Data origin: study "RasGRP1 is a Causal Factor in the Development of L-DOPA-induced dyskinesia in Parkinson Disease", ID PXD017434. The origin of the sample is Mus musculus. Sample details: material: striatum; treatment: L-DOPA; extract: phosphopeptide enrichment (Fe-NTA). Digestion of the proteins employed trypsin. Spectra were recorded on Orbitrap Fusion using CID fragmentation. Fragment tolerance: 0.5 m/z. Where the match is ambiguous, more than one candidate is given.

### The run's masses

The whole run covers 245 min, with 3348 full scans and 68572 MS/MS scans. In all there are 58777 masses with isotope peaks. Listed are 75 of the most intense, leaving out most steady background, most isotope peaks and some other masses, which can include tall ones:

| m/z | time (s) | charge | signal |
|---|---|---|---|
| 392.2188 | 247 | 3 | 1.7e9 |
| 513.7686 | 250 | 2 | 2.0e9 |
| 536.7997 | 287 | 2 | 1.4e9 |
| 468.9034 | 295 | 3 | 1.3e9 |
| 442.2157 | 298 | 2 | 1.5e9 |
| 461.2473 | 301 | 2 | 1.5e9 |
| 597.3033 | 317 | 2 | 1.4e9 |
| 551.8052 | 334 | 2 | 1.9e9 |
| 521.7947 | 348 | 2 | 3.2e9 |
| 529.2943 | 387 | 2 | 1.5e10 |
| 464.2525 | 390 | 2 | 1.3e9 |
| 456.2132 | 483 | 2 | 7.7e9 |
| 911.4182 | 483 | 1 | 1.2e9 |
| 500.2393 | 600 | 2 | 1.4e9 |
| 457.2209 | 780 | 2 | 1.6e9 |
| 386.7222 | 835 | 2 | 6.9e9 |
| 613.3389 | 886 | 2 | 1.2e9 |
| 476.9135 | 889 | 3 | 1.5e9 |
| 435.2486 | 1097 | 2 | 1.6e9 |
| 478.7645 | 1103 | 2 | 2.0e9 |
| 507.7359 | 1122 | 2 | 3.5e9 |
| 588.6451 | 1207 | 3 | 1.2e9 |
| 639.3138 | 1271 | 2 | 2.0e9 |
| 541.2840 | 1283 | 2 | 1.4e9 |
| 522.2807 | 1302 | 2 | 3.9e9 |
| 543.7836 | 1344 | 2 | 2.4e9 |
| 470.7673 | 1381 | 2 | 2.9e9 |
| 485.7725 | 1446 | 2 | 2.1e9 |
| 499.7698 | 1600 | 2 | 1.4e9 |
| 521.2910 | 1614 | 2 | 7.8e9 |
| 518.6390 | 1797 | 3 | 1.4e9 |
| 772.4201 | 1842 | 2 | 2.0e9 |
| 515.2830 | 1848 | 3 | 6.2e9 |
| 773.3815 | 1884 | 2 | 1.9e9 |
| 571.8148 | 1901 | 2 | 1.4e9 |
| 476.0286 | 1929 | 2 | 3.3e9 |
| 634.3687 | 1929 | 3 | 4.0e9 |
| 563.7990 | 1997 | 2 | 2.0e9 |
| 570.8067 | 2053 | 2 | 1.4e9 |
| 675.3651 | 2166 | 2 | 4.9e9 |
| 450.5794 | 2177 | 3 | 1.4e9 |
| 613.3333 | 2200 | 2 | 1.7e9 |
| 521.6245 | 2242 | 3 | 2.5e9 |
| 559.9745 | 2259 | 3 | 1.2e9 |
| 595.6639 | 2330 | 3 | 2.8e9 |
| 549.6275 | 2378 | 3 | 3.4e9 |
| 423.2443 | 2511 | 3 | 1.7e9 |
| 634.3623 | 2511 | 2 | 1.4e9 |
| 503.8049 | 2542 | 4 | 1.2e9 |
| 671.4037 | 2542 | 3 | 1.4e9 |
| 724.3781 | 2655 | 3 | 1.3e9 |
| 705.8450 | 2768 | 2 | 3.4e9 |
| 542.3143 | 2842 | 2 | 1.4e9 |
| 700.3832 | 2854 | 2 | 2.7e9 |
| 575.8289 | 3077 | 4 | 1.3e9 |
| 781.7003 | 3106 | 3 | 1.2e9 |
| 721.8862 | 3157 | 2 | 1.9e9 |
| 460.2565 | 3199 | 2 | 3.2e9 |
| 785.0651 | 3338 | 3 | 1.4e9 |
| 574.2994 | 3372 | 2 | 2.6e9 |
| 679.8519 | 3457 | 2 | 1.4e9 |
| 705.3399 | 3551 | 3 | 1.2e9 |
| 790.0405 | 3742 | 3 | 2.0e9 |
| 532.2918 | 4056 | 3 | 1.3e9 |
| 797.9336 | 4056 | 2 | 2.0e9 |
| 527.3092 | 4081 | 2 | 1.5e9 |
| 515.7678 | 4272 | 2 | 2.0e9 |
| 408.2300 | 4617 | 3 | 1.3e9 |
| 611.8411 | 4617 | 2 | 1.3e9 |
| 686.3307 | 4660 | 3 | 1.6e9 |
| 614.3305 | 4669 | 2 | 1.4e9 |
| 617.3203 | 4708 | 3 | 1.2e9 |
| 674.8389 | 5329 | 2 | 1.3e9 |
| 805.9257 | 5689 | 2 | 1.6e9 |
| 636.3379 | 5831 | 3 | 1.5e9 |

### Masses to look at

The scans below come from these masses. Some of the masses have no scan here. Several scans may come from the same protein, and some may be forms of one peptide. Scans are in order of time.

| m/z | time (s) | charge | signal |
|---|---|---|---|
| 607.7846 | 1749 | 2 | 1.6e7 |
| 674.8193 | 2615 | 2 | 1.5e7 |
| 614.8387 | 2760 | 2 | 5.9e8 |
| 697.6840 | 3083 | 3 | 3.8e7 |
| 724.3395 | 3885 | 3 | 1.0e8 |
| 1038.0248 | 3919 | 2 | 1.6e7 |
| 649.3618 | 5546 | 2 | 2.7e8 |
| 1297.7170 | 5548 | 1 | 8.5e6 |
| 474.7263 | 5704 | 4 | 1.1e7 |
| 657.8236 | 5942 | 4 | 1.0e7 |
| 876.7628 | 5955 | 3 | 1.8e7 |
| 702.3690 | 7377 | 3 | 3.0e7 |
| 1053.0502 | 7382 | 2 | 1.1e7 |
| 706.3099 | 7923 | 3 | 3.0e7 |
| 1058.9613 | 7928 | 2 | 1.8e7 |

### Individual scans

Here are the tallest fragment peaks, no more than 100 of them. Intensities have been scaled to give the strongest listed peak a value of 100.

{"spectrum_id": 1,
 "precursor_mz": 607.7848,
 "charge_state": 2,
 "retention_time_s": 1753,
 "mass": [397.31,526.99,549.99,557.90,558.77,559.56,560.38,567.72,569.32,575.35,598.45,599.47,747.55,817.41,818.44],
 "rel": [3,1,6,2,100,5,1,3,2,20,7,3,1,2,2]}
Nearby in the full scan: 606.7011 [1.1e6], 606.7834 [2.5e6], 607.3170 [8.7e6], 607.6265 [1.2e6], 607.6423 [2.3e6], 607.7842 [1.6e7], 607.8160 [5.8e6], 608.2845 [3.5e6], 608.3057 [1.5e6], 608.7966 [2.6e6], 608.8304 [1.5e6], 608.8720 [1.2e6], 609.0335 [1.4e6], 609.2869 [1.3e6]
Candidates, best first: not identified

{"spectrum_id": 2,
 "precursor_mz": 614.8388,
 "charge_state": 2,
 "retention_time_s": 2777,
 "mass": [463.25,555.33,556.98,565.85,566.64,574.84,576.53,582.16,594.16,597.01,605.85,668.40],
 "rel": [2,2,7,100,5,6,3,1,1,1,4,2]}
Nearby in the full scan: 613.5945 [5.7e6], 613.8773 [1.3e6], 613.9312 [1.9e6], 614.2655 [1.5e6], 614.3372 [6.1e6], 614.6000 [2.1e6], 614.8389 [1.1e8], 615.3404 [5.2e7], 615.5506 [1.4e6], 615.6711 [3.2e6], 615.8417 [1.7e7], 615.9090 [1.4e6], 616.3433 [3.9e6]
Candidates, best first: {"(tmt)-AGS(ph)QLSK(tmt)": "45%"}
Annotation: b4-H3PO4 555.33 | precursor-H3PO4 2+ 565.85 | y3 576.53 | precursor-H2O 2+ 605.85 | b5-H3PO4 668.40

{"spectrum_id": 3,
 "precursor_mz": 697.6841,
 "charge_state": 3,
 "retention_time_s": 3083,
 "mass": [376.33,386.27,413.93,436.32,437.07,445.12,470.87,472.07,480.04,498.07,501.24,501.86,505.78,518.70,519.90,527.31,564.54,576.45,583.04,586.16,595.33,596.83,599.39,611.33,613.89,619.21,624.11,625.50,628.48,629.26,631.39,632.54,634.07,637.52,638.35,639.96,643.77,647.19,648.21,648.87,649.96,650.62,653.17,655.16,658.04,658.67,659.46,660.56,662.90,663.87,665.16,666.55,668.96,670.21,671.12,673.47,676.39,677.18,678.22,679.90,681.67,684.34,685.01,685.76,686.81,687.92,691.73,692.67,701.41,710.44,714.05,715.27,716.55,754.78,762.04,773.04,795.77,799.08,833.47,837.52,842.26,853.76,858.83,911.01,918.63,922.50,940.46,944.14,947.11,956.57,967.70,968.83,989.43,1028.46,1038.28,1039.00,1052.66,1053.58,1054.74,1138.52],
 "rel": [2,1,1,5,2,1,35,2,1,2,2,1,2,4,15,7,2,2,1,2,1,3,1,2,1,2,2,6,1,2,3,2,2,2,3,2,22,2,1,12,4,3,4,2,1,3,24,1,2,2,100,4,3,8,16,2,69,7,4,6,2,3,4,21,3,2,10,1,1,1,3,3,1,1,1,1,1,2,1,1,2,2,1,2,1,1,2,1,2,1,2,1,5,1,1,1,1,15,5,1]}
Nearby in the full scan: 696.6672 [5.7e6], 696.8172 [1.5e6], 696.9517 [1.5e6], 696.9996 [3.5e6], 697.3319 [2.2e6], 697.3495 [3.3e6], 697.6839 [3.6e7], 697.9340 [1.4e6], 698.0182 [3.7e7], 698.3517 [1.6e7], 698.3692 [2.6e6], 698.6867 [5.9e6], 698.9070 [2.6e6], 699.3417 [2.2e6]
Candidates, best first: {"(tmt)-TSTPVRS(ph)PGGSTM(ox)MK(tmt)": "70%", "(tmt)-TST(ph)PVRSPGGSTM(ox)MK(tmt)": "10%", "(tmt)-TS(ph)TPVRSPGGSTM(ox)MK(tmt)": "10%", "(tmt)-TS(ph)TPVRSPGGSTMM(ox)K(tmt)": "5%"}
Too few site-determining ions to place the modification firmly.
Annotation (best match): b7-H3PO4 2+ 470.87 | b3-H2O 501.24 | b7 2+ 519.90 | y8 2+ 527.31 | b9 2+ 596.83 | b10 2+ 625.50 | precursor-H3PO4 3+ 665.16 | b11 2+ 668.96 | precursor-H2O 3+ 691.73 | b7-H3PO4 940.46 | y8 1053.58 | y8 13C 1054.74

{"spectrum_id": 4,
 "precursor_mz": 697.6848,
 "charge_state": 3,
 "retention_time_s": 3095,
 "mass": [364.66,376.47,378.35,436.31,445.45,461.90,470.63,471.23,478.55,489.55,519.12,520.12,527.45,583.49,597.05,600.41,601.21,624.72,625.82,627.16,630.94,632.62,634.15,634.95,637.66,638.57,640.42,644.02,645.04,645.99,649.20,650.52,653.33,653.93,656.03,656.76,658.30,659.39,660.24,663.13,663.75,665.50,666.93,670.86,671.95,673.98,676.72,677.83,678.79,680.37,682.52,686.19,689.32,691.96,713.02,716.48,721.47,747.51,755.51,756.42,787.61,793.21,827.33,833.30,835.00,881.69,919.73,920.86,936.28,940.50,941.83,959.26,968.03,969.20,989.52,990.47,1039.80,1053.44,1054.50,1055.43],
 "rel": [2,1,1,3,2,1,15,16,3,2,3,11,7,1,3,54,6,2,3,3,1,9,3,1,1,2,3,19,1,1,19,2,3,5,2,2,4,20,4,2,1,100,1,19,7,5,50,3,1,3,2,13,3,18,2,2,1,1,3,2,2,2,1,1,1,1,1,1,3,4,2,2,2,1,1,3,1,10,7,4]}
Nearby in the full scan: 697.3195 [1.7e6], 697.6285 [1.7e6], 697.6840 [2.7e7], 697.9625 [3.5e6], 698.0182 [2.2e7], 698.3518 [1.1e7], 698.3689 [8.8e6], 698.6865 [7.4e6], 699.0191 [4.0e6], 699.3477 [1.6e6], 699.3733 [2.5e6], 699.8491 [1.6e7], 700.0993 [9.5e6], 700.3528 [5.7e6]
Candidates, best first: {"(tmt)-TSTPVRS(ph)PGGSTM(ox)MK(tmt)": "75%"}
Annotation: b7-H3PO4 2+ 471.23 | b7 2+ 520.12 | y8 2+ 527.45 | precursor-H3PO4 3+ 665.50 | precursor-H2O 3+ 691.96 | y4 755.51 | b7-H3PO4 940.50 | y8 1053.44 | y8 13C 1054.50

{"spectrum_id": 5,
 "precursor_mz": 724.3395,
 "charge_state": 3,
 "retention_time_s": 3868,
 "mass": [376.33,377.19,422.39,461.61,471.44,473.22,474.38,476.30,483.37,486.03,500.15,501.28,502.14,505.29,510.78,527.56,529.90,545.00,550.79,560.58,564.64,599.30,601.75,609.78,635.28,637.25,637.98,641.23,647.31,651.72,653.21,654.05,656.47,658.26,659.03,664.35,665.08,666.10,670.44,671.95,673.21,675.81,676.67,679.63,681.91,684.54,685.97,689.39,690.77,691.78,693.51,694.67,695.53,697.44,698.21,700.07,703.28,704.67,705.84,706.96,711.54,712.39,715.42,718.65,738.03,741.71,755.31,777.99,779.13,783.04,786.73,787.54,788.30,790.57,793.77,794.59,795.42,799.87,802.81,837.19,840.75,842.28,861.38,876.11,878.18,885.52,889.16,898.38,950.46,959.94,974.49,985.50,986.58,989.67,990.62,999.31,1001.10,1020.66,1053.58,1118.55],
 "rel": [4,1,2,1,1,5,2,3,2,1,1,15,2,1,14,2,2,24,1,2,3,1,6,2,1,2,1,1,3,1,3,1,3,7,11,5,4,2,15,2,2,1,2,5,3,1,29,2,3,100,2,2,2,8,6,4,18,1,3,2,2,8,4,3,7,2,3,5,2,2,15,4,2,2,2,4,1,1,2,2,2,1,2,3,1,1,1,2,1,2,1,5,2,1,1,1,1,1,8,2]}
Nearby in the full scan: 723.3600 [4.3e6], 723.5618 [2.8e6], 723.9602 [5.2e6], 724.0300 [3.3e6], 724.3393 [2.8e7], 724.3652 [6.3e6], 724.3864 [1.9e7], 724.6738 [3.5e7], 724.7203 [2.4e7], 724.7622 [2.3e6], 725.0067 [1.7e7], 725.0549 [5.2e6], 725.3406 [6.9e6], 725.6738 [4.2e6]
Candidates, best first: {"(tmt)-TS(ph)TPVRS(ph)PGGSTM(ox)MK(tmt)": "30%", "(tmt)-T(ph)STPVRS(ph)PGGSTMM(ox)K(tmt)": "30%", "(tmt)-TST(ph)PVRS(ph)PGGSTM(ox)MK(tmt)": "20%", "(tmt)-T(ph)STPVRS(ph)PGGSTM(ox)MK(tmt)": "15%"}
Too few site-determining ions to place the modification firmly.
Annotation (best match): y1 376.33 | b3-H3PO4 501.28 | b3-H3PO4 13C 502.14 | b7-H3PO4 2+ 510.78 | precursor-H3PO4 3+ 691.78 | b5-H3PO4 697.44 | y4 755.31 | y12 2+ 786.73 | b14 2+ 898.38 | y8 1053.58

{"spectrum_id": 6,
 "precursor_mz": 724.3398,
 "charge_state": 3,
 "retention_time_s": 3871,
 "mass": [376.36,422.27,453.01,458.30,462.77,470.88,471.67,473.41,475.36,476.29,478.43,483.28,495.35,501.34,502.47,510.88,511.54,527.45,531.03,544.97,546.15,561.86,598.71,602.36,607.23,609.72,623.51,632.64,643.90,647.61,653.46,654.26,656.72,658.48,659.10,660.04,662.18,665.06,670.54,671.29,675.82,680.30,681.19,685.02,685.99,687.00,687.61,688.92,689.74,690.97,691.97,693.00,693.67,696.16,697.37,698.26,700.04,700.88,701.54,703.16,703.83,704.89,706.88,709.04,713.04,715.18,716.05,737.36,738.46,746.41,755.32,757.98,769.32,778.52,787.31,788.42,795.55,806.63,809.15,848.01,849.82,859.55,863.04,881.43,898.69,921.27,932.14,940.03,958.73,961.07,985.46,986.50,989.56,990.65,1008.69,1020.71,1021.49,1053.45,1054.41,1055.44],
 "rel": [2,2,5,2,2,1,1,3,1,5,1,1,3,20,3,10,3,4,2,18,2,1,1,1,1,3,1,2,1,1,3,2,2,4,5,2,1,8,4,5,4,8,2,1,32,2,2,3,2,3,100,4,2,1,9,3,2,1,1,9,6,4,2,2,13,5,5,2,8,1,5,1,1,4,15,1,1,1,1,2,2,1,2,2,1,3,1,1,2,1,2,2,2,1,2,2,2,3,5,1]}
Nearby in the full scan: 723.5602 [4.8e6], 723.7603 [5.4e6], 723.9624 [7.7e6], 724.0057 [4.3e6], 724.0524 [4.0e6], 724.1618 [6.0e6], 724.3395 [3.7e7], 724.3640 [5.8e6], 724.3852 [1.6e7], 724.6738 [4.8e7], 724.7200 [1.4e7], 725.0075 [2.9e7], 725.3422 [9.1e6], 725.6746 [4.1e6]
Candidates, best first: {"(tmt)-TS(ph)TPVRS(ph)PGGSTMM(ox)K(tmt)": "35%", "(tmt)-TS(ph)TPVRS(ph)PGGSTM(ox)MK(tmt)": "25%", "(tmt)-TST(ph)PVRS(ph)PGGSTM(ox)MK(tmt)": "20%", "(tmt)-T(ph)STPVRS(ph)PGGSTM(ox)MK(tmt)": "10%"}
Too few site-determining ions to place the modification firmly.
Annotation (best match): b3-H3PO4 501.34 | b3-H3PO4 13C 502.47 | b7-H3PO4 2+ 510.88 | y8 2+ 527.45 | b10 2+ 665.06 | y10-NH3 2+ or y10-H2O 2+ 680.30 | y10 2+ 688.92 | precursor-H3PO4 3+ 691.97 | b5-H3PO4 697.37 | b5-H3PO4 13C 698.26 | b11 2+ 709.04 | y11 2+ or y4-NH3 738.46 | y4 755.32 | y12 2+ 787.31 | y8 1053.45

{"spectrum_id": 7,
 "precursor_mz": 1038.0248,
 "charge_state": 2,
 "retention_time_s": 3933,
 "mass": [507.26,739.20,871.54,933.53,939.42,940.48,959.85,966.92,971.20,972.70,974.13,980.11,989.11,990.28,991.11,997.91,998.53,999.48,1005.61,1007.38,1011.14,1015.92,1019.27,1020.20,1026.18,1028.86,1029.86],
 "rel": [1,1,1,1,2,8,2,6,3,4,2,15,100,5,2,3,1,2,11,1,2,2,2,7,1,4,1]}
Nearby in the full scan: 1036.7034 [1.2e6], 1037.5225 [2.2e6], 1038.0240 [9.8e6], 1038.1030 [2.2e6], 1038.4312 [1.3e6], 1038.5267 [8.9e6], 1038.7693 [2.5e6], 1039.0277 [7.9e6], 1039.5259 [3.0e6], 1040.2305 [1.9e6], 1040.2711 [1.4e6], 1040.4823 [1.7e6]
Candidates, best first: {"(tmt)-TSTPVRS(ph)PGGSTMMK(tmt)": "60%", "(tmt)-TSTPVRSPGGS(ph)TMMK(tmt)": "15%", "(tmt)-TST(ph)PVRSPGGSTMMK(tmt)": "5%"}
Too few site-determining ions to place the modification firmly.
Annotation (best match): y7 or b7-H3PO4 940.48 | precursor-H3PO4 2+ 989.11

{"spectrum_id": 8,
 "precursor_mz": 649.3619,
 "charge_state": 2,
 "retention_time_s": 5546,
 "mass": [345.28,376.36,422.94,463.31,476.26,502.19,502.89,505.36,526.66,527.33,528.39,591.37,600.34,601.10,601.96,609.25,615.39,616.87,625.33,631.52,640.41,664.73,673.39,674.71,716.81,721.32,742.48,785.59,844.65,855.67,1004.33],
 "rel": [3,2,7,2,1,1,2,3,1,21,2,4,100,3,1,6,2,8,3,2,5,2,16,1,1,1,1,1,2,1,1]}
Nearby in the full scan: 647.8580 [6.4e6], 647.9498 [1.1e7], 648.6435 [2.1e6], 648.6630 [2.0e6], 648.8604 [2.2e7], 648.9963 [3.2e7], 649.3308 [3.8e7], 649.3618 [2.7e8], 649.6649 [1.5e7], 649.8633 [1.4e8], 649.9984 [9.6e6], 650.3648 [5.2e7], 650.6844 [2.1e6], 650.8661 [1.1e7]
Candidates, best first: {"(tmt)-DLS(ph)PISK(tmt)": "99%"}
Annotation: b1 345.28 | y1 376.36 | y2 463.31 | b3-H3PO4 527.33 | b3-H3PO4 13C 528.39 | precursor-H3PO4 2+ 600.34 | b3 625.33 | precursor-H2O 2+ 640.41 | y4 673.39 | y5-H3PO4 742.48 | y6-H3PO4 855.67

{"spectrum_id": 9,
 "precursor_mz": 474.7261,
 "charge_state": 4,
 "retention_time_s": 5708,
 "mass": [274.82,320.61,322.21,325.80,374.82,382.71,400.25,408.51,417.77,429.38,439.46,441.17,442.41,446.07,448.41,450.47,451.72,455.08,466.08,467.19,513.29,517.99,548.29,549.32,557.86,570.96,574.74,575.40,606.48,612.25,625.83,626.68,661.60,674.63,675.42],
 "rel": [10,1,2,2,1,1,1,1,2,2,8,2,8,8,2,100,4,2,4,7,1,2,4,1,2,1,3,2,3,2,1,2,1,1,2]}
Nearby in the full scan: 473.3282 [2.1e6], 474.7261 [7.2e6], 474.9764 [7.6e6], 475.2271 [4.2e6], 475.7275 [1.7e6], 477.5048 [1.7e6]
Candidates, best first: {"(tmt)-TS(ph)IHNFMAHPEFR": "70%", "(tmt)-T(ph)SIHNFMAHPEFR": "30%"}
Too few site-determining ions to place the modification firmly.
Annotation (best match): y4 2+ 274.82 | b4-H3PO4 2+ 325.80 | y10 3+ 429.38 | precursor-H3PO4 4+ 450.47 | y11 3+ 467.19 | y4 548.29 | y4 13C 549.32 | b8 2+ 606.48

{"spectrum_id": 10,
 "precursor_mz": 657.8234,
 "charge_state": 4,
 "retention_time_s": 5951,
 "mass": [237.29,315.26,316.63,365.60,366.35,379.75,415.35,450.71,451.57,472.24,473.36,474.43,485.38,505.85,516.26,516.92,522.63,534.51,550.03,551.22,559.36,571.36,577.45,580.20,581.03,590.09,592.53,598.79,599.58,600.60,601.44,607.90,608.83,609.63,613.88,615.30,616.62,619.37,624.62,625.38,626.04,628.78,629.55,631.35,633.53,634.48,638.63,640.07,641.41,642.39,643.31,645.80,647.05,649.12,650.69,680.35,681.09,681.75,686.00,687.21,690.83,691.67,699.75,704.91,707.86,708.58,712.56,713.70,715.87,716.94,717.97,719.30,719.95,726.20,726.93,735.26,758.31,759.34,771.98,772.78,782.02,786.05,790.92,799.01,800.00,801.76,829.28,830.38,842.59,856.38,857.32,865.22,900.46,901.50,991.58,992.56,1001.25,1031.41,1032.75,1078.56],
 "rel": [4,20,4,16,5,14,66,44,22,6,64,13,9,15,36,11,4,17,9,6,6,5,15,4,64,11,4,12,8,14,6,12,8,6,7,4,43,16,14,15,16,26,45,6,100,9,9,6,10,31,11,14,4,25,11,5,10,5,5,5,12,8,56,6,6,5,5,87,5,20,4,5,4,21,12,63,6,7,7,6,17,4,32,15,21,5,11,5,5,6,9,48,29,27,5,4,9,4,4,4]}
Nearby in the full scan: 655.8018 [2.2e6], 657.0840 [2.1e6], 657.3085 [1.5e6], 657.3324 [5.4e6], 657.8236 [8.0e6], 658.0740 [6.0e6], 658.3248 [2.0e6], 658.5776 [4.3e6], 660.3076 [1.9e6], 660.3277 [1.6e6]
Candidates, best first: {"(tmt)-EAEAQAAMEANSEGS(ph)LTRPK(tmt)": "70%", "(tmt)-EAEAQAAMEANSEGSLT(ph)RPK(tmt)": "25%"}
Too few site-determining ions to place the modification firmly.
Annotation (best match): y3 2+ 315.26 | y2 473.36 | y2 13C 474.43 | y6 2+ 505.85 | y7 2+ 534.51 | y8-H3PO4 2+ 550.03 | b3 559.36 | b9 2+ 581.03 | y8 2+ 598.79 | b10 2+ 616.62 | y15 3+ 624.62 | y3 629.55 | precursor-H3PO4 4+ 633.53 | y9 2+ 642.39 | y10-H3PO4 2+ 650.69 | y11-H3PO4 2+ 686.00 | y10 2+ 699.75 | y4-H2O 712.56 | b12 2+ 716.94 | y11 2+ 735.26 | b5 758.31 | b6 829.28 | b6 13C 830.38 | y13 2+ 865.22 | b7 or y14 2+ 900.46 | b8 1031.41

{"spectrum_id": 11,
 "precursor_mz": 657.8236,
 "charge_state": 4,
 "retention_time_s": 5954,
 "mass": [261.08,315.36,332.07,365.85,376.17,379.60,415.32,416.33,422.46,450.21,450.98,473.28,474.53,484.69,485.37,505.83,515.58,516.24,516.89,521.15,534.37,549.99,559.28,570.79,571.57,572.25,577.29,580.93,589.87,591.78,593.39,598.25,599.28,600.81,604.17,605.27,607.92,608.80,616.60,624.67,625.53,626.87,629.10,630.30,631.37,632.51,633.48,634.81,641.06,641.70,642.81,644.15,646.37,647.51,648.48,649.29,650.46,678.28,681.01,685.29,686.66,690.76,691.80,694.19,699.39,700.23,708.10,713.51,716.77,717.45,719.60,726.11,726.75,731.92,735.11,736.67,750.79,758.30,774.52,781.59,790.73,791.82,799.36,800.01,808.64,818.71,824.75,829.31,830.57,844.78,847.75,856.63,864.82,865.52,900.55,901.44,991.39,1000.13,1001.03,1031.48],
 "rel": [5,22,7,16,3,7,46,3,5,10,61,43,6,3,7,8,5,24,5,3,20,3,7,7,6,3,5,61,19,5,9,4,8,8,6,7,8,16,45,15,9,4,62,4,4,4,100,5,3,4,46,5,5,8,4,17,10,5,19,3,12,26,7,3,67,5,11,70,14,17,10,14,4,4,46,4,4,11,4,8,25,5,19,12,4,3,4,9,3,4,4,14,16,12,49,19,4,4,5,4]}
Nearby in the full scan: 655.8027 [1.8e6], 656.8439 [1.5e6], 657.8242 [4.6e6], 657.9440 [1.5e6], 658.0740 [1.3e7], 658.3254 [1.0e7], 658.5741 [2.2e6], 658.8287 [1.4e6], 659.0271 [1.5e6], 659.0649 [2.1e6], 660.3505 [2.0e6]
Candidates, best first: {"(tmt)-EAEAQAAMEANSEGS(ph)LTRPK(tmt)": "95%", "(tmt)-EAEAQAAMEANSEGSLT(ph)RPK(tmt)": "5%"}
Too few site-determining ions to place the modification firmly.
Annotation (best match): y3 2+ 315.36 | y4 2+ 365.85 | y1 376.17 | b6 2+ 415.32 | y2 473.28 | y6 2+ 505.83 | y7 2+ 534.37 | b3 559.28 | b9 2+ 580.93 | y9-H3PO4 2+ 593.39 | y14 3+ 600.81 | b10 2+ 616.60 | y3 629.10 | precursor-H3PO4 4+ 633.48 | y10 2+ 699.39 | b12 2+ 716.77 | y11 2+ 735.11 | b5 758.30 | b13 2+ 781.59 | y12 2+ 799.36 | b6 829.31 | y13 2+ 864.82 | y14 2+ or b7 900.55 | b8 1031.48

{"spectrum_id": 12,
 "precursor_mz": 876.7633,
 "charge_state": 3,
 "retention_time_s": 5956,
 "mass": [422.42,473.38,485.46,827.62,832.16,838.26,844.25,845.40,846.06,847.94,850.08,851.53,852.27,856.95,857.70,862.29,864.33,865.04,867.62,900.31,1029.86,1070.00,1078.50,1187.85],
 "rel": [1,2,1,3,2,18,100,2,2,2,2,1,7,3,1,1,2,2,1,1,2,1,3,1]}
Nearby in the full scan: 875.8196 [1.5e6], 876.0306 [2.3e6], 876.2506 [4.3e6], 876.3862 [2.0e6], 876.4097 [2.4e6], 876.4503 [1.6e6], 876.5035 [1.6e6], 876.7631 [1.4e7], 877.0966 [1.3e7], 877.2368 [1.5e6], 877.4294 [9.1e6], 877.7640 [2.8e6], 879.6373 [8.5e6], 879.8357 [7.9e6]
Candidates, best first: {"(tmt)-EAEAQAAMEANSEGS(ph)LTRPK(tmt)": "55%", "(tmt)-EAEAQAAMEANS(ph)EGSLTRPK(tmt)": "25%", "(tmt)-EAEAQAAMEANSEGSLT(ph)RPK(tmt)": "10%"}
Too few site-determining ions to place the modification firmly.
Annotation (best match): y2 473.38 | precursor-H3PO4 3+ 844.25 | y13 2+ 865.04 | b18-H3PO4 2+ 1029.86

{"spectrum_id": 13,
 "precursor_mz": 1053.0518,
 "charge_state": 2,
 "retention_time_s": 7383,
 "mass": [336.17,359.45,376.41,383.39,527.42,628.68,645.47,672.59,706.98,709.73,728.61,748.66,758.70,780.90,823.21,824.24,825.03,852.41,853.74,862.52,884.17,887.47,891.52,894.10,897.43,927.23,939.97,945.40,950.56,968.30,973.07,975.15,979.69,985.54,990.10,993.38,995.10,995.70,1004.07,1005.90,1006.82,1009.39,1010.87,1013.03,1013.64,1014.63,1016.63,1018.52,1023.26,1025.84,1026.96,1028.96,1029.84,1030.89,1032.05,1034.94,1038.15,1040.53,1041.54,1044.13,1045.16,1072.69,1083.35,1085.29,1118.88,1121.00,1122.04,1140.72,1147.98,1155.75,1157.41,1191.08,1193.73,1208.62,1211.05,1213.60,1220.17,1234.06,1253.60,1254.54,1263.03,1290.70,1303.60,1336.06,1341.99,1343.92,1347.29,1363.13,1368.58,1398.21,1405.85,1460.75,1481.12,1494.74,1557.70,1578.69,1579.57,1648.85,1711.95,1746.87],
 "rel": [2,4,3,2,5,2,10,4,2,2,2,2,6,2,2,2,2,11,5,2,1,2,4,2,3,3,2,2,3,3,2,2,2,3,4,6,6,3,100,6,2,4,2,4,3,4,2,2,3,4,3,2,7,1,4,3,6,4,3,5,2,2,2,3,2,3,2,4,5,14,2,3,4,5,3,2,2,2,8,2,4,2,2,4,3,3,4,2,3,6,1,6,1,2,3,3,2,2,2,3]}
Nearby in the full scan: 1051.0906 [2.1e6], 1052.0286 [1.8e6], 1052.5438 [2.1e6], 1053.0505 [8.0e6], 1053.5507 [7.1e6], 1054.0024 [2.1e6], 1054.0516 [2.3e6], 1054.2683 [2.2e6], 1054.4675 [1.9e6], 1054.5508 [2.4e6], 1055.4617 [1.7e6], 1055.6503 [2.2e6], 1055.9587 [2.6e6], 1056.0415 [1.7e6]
Candidates, best first: {"(tmt)-EPAPLN(deam)GS(ph)AAELPATK(tmt)": "50%"}
Annotation: y1 376.41 | b3 527.42 | y4 645.47 | y5 758.70 | b6 852.41 | b7-H2O 891.52 | precursor-H3PO4 2+ 1004.07 | y8 1029.84 | y8 13C 1030.89 | y10-H3PO4 1155.75 | y10 1253.60 | y10 13C 1254.54 | b12 1460.75 | b13 1557.70 | y15-H3PO4 1648.85 | b15-H2O 1711.95 | y15 1746.87

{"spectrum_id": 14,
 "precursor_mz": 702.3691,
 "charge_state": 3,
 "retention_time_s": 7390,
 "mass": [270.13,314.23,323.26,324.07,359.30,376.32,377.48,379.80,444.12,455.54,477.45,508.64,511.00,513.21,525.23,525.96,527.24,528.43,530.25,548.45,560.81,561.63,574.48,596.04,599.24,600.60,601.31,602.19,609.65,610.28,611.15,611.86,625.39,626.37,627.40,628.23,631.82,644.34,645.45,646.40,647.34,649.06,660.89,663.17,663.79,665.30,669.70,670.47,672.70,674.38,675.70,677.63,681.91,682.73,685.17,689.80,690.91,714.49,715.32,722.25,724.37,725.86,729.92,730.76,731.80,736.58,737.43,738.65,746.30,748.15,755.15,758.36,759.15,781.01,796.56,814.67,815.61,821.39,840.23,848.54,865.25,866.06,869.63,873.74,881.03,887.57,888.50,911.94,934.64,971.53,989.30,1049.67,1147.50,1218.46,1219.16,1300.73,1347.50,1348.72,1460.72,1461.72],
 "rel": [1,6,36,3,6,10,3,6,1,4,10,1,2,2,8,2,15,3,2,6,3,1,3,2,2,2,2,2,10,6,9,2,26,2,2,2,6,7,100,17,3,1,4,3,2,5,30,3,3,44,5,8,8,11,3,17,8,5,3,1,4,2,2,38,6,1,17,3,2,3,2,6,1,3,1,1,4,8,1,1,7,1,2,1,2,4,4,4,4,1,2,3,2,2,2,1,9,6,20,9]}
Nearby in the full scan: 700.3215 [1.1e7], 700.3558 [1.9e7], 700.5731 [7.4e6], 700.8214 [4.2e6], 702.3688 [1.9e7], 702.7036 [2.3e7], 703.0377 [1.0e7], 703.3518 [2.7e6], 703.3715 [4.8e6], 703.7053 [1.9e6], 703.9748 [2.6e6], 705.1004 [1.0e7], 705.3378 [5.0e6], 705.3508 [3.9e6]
Candidates, best first: {"(tmt)-EPAPLN(deam)GS(ph)AAELPATK(tmt)": "90%"}
Annotation: y4 2+ 323.26 | y1 376.32 | y1 13C 377.48 | y5 2+ 379.80 | y2 477.45 | b9-H3PO4 2+ 525.23 | b3 527.24 | b3 13C 528.43 | y3 548.45 | b10-H3PO4 2+ 560.81 | b9 2+ 574.48 | b10 2+ 609.65 | b11-H3PO4 2+ 625.39 | y4 645.45 | y4 13C 646.40 | b11-H2O 2+ 665.30 | precursor-H3PO4 3+ 669.70 | b11 2+ 674.38 | b12-H3PO4 2+ 681.91 | b12 2+ or b13-H3PO4 2+ 730.76 | b5 737.43 | y6 887.57 | b9-H3PO4 1049.67 | b9 1147.50 | b11 1347.50 | b12 1460.72 | b12 13C 1461.72

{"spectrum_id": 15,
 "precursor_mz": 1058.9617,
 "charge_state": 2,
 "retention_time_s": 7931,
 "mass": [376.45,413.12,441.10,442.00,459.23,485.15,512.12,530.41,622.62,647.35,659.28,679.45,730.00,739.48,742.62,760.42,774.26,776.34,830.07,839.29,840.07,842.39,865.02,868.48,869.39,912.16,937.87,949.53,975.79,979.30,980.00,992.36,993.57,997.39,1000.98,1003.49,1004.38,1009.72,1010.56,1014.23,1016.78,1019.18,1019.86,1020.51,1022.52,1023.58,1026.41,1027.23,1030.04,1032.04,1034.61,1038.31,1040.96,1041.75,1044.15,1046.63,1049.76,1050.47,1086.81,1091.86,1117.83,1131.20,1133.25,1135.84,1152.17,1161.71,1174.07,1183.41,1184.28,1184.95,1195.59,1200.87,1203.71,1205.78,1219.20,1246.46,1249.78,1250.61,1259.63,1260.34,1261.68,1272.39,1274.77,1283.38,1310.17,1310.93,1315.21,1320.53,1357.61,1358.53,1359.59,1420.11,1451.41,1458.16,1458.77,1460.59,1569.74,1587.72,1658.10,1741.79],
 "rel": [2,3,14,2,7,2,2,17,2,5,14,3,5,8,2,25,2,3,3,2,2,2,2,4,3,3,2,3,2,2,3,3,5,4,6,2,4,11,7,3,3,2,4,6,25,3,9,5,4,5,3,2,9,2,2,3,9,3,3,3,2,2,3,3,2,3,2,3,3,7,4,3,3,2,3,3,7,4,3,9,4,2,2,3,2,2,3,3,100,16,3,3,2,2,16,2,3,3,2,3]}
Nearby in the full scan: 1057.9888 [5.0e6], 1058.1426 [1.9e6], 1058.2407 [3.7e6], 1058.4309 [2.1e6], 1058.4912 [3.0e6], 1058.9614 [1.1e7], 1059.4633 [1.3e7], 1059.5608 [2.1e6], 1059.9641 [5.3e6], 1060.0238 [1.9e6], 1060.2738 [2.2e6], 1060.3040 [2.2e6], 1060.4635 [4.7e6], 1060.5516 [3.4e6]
Candidates, best first: {"(ac)-AESEAETPGT(ph)PGEFESK(tmt)": "99%"}
Annotation: y1 376.45 | b4-H2O 441.10 | b4-H2O 13C 442.00 | b4 459.23 | b5-H2O 512.12 | b5 530.41 | b6 659.28 | y4 739.48 | b7 760.42 | y5 868.48 | y5 13C 869.39 | b10-H3PO4 997.39 | y7 1022.52 | y7 13C 1023.58 | precursor-H2O 2+ 1049.76 | y8 1203.71 | y10-H3PO4 1259.63 | y9 1260.34 | y10 1357.61 | y10 13C 1358.53 | y11 1458.77 | y12-H2O 1569.74 | y12 1587.72 | b16 1741.79

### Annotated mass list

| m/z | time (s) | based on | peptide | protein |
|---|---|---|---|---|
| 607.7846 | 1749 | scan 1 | unlabelled | - |
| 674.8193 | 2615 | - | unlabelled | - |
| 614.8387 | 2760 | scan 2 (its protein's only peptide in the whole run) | (tmt)-AGS(ph)QLSK(tmt) (only a guess) | Arhgef4, if the peptide is right (rests on one peptide) |
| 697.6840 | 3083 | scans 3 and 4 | (tmt)-TSTPVRS(ph)PGGSTM(ox)MK(tmt) (uncertain) | Palm, if the peptide is right |
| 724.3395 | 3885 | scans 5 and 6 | (tmt)-TS(ph)TPVRS(ph)PGGSTMM(ox)K(tmt) (site uncertain) | Palm |
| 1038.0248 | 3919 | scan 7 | (tmt)-TSTPVRS(ph)PGGSTMMK(tmt) (uncertain) | Palm, if the peptide is right |
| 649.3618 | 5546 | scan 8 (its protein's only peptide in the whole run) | (tmt)-DLS(ph)PISK(tmt) | Cacng3 (rests on one peptide) |
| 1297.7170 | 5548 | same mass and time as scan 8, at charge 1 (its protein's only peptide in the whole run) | (tmt)-DLS(ph)PISK(tmt) | Cacng3 (rests on one peptide) |
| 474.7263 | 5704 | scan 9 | (tmt)-TS(ph)IHNFMAHPEFR (site uncertain) | Atp2b2 |
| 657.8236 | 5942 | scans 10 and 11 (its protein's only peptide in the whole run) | (tmt)-EAEAQAAMEANSEGS(ph)LTRPK(tmt) (site uncertain) | Cplx1 (rests on one peptide) |
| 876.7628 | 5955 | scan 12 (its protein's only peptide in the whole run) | (tmt)-EAEAQAAMEANSEGS(ph)LTRPK(tmt) (site uncertain) | Cplx1 (rests on one peptide) |
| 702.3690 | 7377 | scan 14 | (tmt)-EPAPLN(deam)GS(ph)AAELPATK(tmt) | Palm |
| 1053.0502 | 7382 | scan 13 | (tmt)-EPAPLN(deam)GS(ph)AAELPATK(tmt) (only a guess) | Palm, if the peptide is right |
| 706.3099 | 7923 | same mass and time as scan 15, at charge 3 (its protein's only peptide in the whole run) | (ac)-AESEAETPGT(ph)PGEFESK(tmt) | Sult4a1 (rests on one peptide) |
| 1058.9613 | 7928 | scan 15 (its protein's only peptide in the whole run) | (ac)-AESEAETPGT(ph)PGEFESK(tmt) | Sult4a1 (rests on one peptide) |

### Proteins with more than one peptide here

- Scans 3, 5, 6 and 14: 2 peptides of Paralemmin-1 (Palm, Q9Z0P4). These scans cover residues 151-165 and 338-353 of its 383 residues. Scans 4, 7 and 13 may belong here too.